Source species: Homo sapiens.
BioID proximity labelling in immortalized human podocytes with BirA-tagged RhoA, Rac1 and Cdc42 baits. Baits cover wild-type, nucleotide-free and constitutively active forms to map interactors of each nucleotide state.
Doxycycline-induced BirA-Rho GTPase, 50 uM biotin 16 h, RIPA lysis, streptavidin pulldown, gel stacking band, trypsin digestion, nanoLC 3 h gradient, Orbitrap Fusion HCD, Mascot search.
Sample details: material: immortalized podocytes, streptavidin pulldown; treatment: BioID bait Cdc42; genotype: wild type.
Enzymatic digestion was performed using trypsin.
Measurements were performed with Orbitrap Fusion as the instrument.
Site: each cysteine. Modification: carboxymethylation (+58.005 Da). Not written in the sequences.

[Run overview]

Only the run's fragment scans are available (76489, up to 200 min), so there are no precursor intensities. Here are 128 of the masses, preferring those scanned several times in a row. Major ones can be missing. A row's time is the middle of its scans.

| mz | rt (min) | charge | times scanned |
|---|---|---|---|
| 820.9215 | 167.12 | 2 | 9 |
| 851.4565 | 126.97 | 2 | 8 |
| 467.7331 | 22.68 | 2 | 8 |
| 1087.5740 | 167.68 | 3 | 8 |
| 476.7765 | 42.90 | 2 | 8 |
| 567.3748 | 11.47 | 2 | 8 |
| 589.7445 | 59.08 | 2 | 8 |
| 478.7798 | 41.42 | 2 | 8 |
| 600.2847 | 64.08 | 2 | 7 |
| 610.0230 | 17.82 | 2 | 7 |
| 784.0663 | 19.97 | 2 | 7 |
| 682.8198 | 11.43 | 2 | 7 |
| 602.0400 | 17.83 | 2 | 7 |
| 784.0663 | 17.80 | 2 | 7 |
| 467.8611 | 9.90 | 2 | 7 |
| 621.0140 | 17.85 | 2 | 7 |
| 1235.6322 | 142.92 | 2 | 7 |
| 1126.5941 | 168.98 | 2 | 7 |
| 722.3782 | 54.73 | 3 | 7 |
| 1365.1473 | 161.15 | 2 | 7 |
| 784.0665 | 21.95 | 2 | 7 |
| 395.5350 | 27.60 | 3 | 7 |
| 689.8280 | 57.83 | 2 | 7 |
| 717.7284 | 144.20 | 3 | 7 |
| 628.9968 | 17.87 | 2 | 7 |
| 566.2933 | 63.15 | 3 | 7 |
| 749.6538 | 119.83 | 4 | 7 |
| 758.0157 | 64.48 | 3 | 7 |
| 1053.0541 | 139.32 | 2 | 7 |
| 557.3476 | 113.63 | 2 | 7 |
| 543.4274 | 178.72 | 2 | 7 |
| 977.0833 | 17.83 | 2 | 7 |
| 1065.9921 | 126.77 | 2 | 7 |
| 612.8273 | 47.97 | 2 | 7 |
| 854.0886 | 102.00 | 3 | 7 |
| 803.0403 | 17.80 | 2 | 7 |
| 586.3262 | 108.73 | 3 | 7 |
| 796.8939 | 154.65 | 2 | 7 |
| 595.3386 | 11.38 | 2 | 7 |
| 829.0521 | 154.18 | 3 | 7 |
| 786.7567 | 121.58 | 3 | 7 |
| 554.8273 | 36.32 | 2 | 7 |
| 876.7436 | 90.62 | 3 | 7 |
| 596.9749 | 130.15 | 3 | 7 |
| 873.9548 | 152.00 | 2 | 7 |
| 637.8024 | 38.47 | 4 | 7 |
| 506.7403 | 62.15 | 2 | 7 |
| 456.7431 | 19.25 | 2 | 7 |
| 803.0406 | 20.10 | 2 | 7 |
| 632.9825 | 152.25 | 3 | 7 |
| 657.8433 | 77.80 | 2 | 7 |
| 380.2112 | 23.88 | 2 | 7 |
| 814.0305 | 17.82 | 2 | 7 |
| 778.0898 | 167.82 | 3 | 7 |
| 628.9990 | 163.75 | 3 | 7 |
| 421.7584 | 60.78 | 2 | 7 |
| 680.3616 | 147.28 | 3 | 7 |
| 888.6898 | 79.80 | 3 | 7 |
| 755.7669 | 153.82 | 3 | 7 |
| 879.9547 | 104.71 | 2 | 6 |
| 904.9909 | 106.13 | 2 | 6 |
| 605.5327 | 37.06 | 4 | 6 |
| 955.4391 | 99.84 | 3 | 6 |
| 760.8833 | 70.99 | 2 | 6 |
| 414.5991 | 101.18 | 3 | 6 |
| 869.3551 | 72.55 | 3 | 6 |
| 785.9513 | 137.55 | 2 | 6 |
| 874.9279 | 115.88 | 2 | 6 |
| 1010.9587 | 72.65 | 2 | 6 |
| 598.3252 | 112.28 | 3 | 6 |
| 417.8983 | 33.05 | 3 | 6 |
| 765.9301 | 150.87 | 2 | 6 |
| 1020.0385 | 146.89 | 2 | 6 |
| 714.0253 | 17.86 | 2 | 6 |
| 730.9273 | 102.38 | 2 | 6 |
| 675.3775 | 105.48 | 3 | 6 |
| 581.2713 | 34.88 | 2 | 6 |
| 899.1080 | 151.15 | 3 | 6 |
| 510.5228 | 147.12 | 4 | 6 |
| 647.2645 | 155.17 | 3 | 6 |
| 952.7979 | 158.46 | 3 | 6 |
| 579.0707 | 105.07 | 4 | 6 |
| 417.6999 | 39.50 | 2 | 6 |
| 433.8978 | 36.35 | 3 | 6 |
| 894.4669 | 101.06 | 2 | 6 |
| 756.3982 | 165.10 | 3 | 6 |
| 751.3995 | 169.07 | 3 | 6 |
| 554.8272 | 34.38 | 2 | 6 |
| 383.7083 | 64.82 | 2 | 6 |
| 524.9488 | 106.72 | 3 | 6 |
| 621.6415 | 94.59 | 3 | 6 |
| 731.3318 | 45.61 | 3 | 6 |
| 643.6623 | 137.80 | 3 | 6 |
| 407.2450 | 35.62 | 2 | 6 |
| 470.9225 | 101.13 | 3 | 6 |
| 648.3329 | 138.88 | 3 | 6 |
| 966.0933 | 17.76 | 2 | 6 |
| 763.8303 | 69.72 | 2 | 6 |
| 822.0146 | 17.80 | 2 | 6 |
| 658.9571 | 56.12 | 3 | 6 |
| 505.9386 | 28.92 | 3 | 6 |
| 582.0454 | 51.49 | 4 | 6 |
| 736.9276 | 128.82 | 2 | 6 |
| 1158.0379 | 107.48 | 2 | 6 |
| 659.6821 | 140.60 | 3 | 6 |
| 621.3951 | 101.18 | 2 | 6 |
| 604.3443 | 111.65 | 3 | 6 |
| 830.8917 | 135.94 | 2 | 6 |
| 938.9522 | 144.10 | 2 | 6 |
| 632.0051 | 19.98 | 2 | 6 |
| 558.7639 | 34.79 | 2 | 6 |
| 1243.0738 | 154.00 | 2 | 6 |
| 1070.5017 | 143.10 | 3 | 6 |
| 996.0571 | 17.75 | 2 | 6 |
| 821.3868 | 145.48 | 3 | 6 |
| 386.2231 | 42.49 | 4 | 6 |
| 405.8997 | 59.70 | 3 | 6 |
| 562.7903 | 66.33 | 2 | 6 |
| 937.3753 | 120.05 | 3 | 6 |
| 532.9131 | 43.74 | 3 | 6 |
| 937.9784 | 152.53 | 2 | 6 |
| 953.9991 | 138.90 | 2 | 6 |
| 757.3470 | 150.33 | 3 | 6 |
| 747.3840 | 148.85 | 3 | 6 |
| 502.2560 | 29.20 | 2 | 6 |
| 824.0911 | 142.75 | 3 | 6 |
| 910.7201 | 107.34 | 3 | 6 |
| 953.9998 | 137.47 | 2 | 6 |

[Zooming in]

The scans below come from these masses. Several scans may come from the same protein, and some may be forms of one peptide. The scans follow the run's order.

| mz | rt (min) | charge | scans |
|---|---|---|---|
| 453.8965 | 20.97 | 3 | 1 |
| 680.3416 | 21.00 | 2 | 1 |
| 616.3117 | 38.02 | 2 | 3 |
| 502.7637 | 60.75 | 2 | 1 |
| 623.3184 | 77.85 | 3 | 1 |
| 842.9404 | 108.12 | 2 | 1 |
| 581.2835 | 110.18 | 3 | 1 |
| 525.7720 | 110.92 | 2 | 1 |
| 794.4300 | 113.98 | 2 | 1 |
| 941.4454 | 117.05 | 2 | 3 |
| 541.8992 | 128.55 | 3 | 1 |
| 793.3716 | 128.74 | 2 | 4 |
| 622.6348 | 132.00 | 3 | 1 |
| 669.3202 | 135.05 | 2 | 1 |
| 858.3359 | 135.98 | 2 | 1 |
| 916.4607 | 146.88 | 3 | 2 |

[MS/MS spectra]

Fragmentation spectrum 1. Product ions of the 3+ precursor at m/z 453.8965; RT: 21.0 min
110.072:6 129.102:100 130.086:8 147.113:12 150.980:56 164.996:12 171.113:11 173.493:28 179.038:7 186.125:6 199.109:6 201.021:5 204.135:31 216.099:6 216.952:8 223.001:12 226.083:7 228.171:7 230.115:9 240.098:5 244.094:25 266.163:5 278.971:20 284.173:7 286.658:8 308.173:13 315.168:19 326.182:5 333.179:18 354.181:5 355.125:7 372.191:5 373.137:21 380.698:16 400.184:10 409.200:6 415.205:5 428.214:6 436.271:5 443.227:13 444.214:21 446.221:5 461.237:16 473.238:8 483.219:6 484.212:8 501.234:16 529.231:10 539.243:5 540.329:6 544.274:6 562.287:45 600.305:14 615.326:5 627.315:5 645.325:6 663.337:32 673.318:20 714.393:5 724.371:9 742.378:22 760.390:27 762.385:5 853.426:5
First choice: VKNEEPTTQEGK
Certainty: confident, 99%
Fragment ions:
129.10: y_1-H2O
130.09: y_1-NH3
147.11: y_1
186.13: y_2-H2O
204.14: y_2
228.17: b_2
315.17: y_3-H2O
333.18: y_3
355.13: int(NEE-H2O)
372.19: y_7-NH3^2+
373.14: int(NEE)
380.70: y_7^2+
428.21: int(PTTQ)
443.23: y_4-H2O
444.21: y_4-NH3
461.24: y_4
501.23: y_9-NH3^2+
544.27: y_5-H2O
562.29: y_5
600.31: b_5
645.33: y_6-H2O
663.34: y_6
742.38: y_7-H2O
760.39: y_7

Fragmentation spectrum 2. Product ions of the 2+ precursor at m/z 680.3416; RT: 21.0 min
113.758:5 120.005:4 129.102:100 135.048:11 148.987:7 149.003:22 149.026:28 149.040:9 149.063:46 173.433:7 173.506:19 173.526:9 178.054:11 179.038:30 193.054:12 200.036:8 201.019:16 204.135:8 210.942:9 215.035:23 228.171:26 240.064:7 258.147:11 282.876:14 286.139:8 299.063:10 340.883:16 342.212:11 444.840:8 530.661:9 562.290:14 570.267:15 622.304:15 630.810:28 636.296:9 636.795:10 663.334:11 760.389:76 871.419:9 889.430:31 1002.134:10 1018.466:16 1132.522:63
Same neutral mass as scan 1, in a different charge state and at about the same time. The peaks in common include that scan's b_2, y_2, y_5, y_6 and y_7.
First choice: VKNEEPTTQEGK
Certainty: confident, 99%
Fragment ions:
129.10: y_1-H2O
204.14: y_2
228.17: b_2
342.21: b_3
562.29: y_5
570.27: b_10-NH3^2+
622.30: y_11-NH3^2+
630.81: y_11^2+
663.33: y_6
760.39: y_7
871.42: y_8-H2O
889.43: y_8
1018.47: y_9
1132.52: y_10

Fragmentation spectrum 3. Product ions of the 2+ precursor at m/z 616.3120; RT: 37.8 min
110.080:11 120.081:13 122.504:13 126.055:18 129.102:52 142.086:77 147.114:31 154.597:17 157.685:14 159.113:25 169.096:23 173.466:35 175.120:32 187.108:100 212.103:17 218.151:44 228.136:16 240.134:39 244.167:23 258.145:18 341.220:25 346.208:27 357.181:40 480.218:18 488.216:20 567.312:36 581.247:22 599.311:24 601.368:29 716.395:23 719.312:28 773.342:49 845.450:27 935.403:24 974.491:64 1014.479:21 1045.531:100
First choice: EKEEQELQAK
Certainty: possible, 45%
Could also be: EEKEQELQAK - unlikely, 30%; none of these - unlikely, 25%
These differ by one swap of neighbours.
Fragment ions for the leading candidate:
129.10: y_1-H2O
147.11: y_1
218.15: y_2
240.13: b_2-H2O
258.15: b_2
346.21: y_3
716.40: y_6
773.34: b_6
845.45: y_7
974.49: y_8
1014.48: b_8

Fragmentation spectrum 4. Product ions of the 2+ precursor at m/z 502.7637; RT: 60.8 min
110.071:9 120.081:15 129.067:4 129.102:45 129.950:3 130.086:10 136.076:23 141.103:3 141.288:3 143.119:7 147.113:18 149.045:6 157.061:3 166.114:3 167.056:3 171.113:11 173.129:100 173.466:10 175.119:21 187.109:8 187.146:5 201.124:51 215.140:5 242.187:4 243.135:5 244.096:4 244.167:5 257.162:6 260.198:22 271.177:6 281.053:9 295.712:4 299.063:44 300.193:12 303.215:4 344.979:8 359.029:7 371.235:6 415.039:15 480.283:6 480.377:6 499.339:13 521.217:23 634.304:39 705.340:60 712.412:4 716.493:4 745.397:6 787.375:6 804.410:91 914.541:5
First choice: TVVALCGQR
Certainty: confident, 99%
Fragment ions:
143.12: int(VA-CO)
171.11: int(VA)
173.13: a_2
175.12: y_1
201.12: b_2
300.19: b_3
371.24: b_4
521.22: y_4
634.30: y_5
705.34: y_6
787.38: y_7-NH3
804.41: y_7

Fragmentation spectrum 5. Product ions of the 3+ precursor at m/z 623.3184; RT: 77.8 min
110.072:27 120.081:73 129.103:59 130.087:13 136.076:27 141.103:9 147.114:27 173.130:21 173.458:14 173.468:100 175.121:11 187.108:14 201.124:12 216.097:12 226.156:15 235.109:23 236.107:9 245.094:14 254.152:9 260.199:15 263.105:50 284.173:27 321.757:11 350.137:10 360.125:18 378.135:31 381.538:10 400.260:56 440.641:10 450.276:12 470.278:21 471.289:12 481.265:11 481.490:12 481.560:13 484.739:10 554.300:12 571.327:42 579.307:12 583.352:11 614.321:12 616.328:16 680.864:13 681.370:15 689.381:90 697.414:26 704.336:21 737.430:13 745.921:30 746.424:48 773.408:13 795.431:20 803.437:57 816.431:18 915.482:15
First choice: [Formyl]-SFDLGRPGGAGQNISVHK
Certainty: unlikely, 30%
Could also be: S[Formyl]FDLGRPGGAGQNISVHK - unlikely, 5%; none of these - likely, 65%
The site of the modification is ambiguous.
Fragment ions for the leading candidate:
110.07: imm H
120.08: imm F
129.10: y_1-H2O
130.09: y_1-NH3
147.11: y_1
173.13: int(IS-CO)
187.11: int(SV)
201.12: int(IS)
235.11: a_2
245.09: b_2-H2O
263.11: b_2
284.17: y_2
350.14: a_3
360.13: b_3-H2O
378.14: b_3
470.28: y_4
484.74: b_10-H2O^2+
583.35: y_5
680.86: y_14-NH3^2+
681.37: y_14-NH3^2+ M+1
689.38: y_14^2+
697.41: y_6
704.34: b_6
745.92: y_15^2+
746.42: y_15^2+ M+1
803.44: y_16^2+

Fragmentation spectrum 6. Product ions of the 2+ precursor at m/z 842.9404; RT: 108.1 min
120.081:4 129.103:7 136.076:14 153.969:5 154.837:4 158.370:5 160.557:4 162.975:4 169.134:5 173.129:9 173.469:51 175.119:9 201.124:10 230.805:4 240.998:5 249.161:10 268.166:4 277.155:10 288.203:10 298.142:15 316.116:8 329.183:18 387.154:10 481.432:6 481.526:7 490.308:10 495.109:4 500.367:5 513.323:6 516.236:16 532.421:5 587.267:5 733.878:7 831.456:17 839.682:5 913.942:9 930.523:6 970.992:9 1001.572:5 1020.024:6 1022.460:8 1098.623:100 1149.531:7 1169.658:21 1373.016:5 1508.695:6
First choice: SLEGEAAALRQQQAGR
Certainty: probable, 90%
Fragment ions:
173.13: a_2
175.12: y_1
201.12: b_2
316.12: int(EGE)
387.15: int(EGEA)
516.24: b_5
587.27: b_6
733.88: y_14-H2O^2+
1098.62: y_10
1169.66: y_11

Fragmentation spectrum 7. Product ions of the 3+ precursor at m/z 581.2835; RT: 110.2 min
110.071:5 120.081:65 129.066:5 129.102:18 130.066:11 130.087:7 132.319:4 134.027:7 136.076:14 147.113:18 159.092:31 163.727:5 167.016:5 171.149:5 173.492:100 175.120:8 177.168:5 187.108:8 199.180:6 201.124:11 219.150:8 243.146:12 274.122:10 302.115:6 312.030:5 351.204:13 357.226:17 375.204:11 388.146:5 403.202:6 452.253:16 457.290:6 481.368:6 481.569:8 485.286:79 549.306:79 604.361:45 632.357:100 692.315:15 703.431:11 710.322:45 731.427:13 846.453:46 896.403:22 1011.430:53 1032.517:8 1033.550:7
First choice: RSIQFVDWCPTGFK
Certainty: confident, 99%
Fragment ions:
120.08: imm F
129.10: y_1-H2O
130.09: y_1-NH3
147.11: y_1
159.09: imm W
201.12: int(SI)
243.15: b_4^2+
274.12: int(DW-CO)
302.12: int(DW)
351.20: y_3
357.23: b_3
375.20: int(QFV)
403.20: int(PTGF)
452.25: y_4
457.29: a_4
485.29: b_4
549.31: y_5
604.36: a_5
632.36: b_5
692.32: y_6-H2O
703.43: a_6
710.32: y_6
731.43: b_6
846.45: b_7
896.40: y_7
1011.43: y_8

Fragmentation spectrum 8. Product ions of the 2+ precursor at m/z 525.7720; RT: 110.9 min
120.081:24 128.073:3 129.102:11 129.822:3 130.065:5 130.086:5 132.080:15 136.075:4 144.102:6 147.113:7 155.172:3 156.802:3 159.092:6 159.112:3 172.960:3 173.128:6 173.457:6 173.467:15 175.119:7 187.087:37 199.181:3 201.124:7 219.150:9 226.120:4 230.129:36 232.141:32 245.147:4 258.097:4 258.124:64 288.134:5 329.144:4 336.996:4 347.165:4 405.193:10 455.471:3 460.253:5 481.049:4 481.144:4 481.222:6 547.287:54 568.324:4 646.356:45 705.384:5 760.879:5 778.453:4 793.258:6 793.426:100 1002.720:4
First choice: AWFVSLDGR
Certainty: confident, 99%
Fragment ions:
120.08: imm F
159.09: imm W
173.13: int(SL-CO)
175.12: y_1
201.12: int(SL)
230.13: a_2
232.14: y_2
258.12: b_2
347.17: y_3
405.19: b_3
460.25: y_4
547.29: y_5
646.36: y_6
793.43: y_7

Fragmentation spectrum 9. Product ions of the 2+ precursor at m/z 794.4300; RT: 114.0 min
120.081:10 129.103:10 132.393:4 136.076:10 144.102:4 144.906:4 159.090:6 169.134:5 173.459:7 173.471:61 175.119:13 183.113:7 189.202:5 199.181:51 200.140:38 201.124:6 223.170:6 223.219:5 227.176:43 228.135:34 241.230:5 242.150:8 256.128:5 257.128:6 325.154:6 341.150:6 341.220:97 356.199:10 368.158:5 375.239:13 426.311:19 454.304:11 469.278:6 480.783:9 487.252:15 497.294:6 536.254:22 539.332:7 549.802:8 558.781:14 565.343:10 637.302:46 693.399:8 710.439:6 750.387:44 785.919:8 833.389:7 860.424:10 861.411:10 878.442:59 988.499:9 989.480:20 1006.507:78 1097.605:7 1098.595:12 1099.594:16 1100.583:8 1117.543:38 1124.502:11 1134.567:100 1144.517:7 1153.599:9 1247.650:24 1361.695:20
First choice: LLNIQQQLTCSLR
Certainty: confident, 99%
Fragment ions:
175.12: y_1
183.11: int(SL-H2O)
199.18: a_2
200.14: int(LN-CO)
201.12: int(SL)
227.18: b_2
228.14: int(LN)
242.15: int(IQ)
257.13: int(QQ)
341.22: b_3
375.24: y_3
426.31: a_4
454.30: b_4
469.28: int(LNIQ)
536.25: y_4
558.78: y_9-H2O^2+
565.34: b_5-NH3
637.30: y_5
693.40: b_6-NH3
750.39: y_6
785.92: p-NH3^2+
861.41: y_7-NH3
878.44: y_7
988.50: y_8-H2O
989.48: y_8-NH3
1006.51: y_8
1117.54: y_9-NH3
1134.57: y_9
1247.65: y_10
1361.70: y_11

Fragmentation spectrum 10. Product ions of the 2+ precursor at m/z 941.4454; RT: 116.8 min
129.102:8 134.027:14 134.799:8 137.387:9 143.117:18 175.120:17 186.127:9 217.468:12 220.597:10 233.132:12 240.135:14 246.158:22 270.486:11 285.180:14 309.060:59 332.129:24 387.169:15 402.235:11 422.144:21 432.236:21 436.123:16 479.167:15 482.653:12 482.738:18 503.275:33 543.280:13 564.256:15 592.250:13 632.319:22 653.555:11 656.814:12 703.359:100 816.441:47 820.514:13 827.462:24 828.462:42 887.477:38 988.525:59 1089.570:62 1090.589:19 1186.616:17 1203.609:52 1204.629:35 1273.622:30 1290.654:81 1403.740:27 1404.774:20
First choice: AVCM[Oxidation]LSNTTAIAEAWAR
Certainty: confident, 99%
Fragment ions:
143.12: a_2
175.12: y_1
246.16: y_2
309.06: int(CM[Oxidation])
332.13: b_3
387.17: int(EAW)
422.14: int(CM[Oxidation]L)
432.24: y_3
479.17: b_4
503.28: y_4
564.26: a_5
592.25: b_5
632.32: y_5
703.36: y_6
816.44: y_7
887.48: y_8
988.53: y_9
1089.57: y_10
1203.61: y_11
1273.62: y_12-NH3
1290.65: y_12
1403.74: y_13

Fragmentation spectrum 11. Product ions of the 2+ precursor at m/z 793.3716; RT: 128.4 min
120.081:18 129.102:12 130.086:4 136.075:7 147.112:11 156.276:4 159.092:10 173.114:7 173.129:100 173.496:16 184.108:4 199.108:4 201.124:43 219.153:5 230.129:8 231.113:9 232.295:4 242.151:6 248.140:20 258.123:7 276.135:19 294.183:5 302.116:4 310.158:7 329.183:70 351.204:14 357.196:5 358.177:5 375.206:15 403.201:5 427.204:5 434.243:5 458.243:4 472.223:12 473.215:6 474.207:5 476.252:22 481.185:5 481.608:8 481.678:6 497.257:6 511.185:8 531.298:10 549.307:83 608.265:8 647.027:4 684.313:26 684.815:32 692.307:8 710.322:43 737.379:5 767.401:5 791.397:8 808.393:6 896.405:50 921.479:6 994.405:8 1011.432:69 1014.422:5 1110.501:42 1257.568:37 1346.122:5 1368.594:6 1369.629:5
Compared with scan 7, the neutral mass is about 156.10 Da lighter. Recurring here: that scan's y_1, y_3, y_5, y_6, y_7 and y_8. Moved by the same mass: that scan's b_3 to 201.12 (b_2 here), b_4 to 329.18 (b_3 here), b_5 to 476.25 (b_4 here).
First choice: SIQFVDWCPTGFK
Certainty: confident, 99%
Fragment ions:
120.08: imm F
129.10: y_1-H2O
130.09: y_1-NH3
147.11: y_1
159.09: imm W
173.13: a_2
199.11: int(PT)
201.12: b_2
242.15: int(IQ)
248.14: int(QF-CO)
276.14: int(QF)
294.18: y_2
302.12: int(DW)
329.18: b_3
351.20: y_3
375.21: int(QFV)
403.20: int(PTGF)
434.24: y_4-H2O
458.24: b_4-H2O
476.25: b_4
531.30: y_5-H2O
549.31: y_5
684.31: y_11-H2O^2+
684.82: y_11-H2O^2+ M+1
692.31: y_6-H2O
710.32: y_6
896.41: y_7
994.41: y_8-NH3
1011.43: y_8
1110.50: y_9
1257.57: y_10
1368.59: y_11-NH3

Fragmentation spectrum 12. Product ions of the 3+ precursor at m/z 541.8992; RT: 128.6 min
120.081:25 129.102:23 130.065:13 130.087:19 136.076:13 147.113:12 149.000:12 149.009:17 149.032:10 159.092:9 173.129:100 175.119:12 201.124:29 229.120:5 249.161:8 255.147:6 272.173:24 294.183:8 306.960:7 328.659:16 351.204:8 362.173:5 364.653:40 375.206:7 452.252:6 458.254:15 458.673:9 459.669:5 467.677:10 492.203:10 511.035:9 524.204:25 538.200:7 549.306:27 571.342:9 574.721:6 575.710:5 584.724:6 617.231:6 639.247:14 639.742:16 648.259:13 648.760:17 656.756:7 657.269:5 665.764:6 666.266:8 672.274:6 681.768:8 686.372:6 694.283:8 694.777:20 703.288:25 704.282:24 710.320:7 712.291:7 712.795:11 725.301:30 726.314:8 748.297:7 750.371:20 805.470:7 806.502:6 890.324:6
Compared with scan 11, the neutral mass is about 37.95 Da heavier. The peaks in common include that scan's b_2, y_1, y_2, y_3, y_5 and y_6.
First choice: SIQFVDWCPTGFK + a calcium ion in place of two protons (+37.947 Da) (site open)
Certainty: probable, 90%
Fragment ions:
120.08: imm F
129.10: y_1-H2O
130.09: y_1-NH3
147.11: y_1
159.09: imm W
173.13: a_2
201.12: b_2
294.18: y_2
351.20: y_3
375.21: int(QFV)
452.25: y_4
549.31: y_5
574.72: y_9^2+
639.25: y_10-H2O^2+
639.74: y_10-NH3^2+
648.26: y_10^2+
648.76: y_10^2+ M+1
703.29: y_11-H2O^2+
710.32: y_6
712.29: y_11^2+
712.80: y_11^2+ M+1

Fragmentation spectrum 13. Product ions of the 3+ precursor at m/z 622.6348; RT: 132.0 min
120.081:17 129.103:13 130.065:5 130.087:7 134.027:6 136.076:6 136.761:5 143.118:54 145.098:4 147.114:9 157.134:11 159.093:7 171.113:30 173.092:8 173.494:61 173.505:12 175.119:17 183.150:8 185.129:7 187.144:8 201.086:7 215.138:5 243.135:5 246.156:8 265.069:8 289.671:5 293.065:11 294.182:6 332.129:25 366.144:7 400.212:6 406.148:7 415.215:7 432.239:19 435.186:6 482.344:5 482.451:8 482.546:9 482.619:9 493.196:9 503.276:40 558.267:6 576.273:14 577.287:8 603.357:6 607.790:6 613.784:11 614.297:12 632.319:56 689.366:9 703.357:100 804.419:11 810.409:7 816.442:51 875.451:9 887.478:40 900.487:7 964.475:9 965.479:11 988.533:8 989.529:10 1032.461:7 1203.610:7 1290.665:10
Compared with scan 10, this peptide measures about 15.99 Da lighter. Shared peaks include that scan's y_3, y_4, y_5, y_6, y_7, y_8, y_9 and y_11.
First choice: AVCMLSNTTAIAEAWAR
Certainty: confident, 99%
Fragment ions:
143.12: a_2
145.10: int(TA-CO)
157.13: int(AI-CO)
159.09: imm W
171.11: b_2
173.09: int(TA)
175.12: y_1
185.13: int(AI)
201.09: int(AE)
246.16: y_2
265.07: int(CM-CO)
293.07: int(CM)
332.13: b_3
400.21: y_7-NH3^2+
406.15: int(CML)
415.22: y_3-NH3
432.24: y_3
503.28: y_4
632.32: y_5
703.36: y_6
816.44: y_7
887.48: y_8
988.53: y_9
989.53: y_9 M+1
1032.46: b_10-H2O
1203.61: y_11

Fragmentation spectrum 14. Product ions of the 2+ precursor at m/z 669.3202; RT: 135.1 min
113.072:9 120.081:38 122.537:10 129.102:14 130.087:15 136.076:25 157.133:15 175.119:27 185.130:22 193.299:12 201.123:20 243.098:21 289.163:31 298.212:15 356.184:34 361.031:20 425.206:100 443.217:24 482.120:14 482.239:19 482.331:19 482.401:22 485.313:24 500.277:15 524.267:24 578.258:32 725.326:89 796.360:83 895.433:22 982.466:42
First choice: [Formyl]-DVLSVAFSSDNR
Certainty: probable, 90%
Fragment ions:
120.08: imm F
175.12: y_1
201.12: int(LS)
243.10: b_2
289.16: y_2
356.18: b_3
425.21: b_4-H2O
443.22: b_4
578.26: y_5
725.33: y_6
796.36: y_7
895.43: y_8
982.47: y_9

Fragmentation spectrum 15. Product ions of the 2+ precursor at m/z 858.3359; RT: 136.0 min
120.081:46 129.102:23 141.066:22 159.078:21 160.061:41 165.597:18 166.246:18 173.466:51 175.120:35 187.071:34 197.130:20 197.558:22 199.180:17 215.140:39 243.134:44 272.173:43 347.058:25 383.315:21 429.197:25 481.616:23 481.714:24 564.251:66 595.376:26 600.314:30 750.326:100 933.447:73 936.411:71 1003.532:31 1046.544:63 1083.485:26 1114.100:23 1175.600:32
First choice: GESEDDFWWCIDR
Certainty: confident, 99%
Fragment ions:
120.08: imm F
159.08: a_2
175.12: y_1
187.07: b_2
564.25: y_4
750.33: y_5
936.41: y_6
1083.49: y_7

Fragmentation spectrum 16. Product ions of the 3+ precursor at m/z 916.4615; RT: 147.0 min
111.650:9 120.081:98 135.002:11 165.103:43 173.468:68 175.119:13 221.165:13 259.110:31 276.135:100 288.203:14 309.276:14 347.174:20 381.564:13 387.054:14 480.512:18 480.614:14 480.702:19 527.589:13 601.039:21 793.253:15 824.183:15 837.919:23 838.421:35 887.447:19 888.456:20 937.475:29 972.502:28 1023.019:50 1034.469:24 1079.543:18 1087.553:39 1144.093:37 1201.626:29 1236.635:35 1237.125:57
First choice: FQADLQTAVVVANDIKCEAQQELR
Certainty: probable, 90%
Fragment ions:
120.08: imm F
175.12: y_1
259.11: b_2-NH3
276.14: b_2
288.20: y_2
347.17: b_3
837.92: y_14^2+
838.42: y_14^2+ M+1
887.45: y_15^2+
972.50: y_17^2+
1023.02: y_18^2+
1034.47: y_8
1236.64: y_22^2+

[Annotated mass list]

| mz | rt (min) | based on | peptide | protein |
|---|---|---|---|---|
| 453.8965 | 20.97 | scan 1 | VKNEEPTTQEGK | SPECC1 |
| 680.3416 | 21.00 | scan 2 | VKNEEPTTQEGK | SPECC1 |
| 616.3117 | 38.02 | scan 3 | EKEEQELQAK (only a guess) | - |
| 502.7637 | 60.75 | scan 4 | TVVALCGQR | CD151 |
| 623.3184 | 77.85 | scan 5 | [Formyl]-SFDLGRPGGAGQNISVHK (only a guess) | SPECC1, if the peptide is right |
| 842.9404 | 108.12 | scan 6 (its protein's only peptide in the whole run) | SLEGEAAALRQQQAGR | NEFH (rests on one peptide) |
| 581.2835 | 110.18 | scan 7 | RSIQFVDWCPTGFK | TUBA1B (or a close relative) |
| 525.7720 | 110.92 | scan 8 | AWFVSLDGR | FAM171A1 (or a close relative) |
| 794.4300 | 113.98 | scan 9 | LLNIQQQLTCSLR | SPECC1 |
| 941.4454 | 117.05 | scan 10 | AVCM[Oxidation]LSNTTAIAEAWAR | TUBA1B (or a close relative) |
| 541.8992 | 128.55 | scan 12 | SIQFVDWCPTGFK with a calcium ion in place of two protons (+37.947 Da); the site is not settled | TUBA1B (or a close relative) |
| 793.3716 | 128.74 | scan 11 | SIQFVDWCPTGFK | TUBA1B (or a close relative) |
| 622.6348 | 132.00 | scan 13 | AVCMLSNTTAIAEAWAR | TUBA1B (or a close relative) |
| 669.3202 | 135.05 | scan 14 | [Formyl]-DVLSVAFSSDNR | RACK1 |
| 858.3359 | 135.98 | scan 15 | GESEDDFWWCIDR | AHCYL1 (or a close relative) |
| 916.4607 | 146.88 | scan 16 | FQADLQTAVVVANDIKCEAQQELR | SPECC1 |

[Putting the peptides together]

- Scans 1, 2, 9 and 16: 3 peptides of Cytospin-B (SPECC1, Q5M775). These scans cover residues 451-462, 484-496 and 724-747 of its 1068 residues. Scan 5 may belong here too.
- Scans 7, 10, 11, 12 and 13: 3 peptides of Tubulin alpha-1B chain (TUBA1B, P68363). These scans cover residues 339-352 and 374-390 of its 451 residues. Each could also come from a close relative.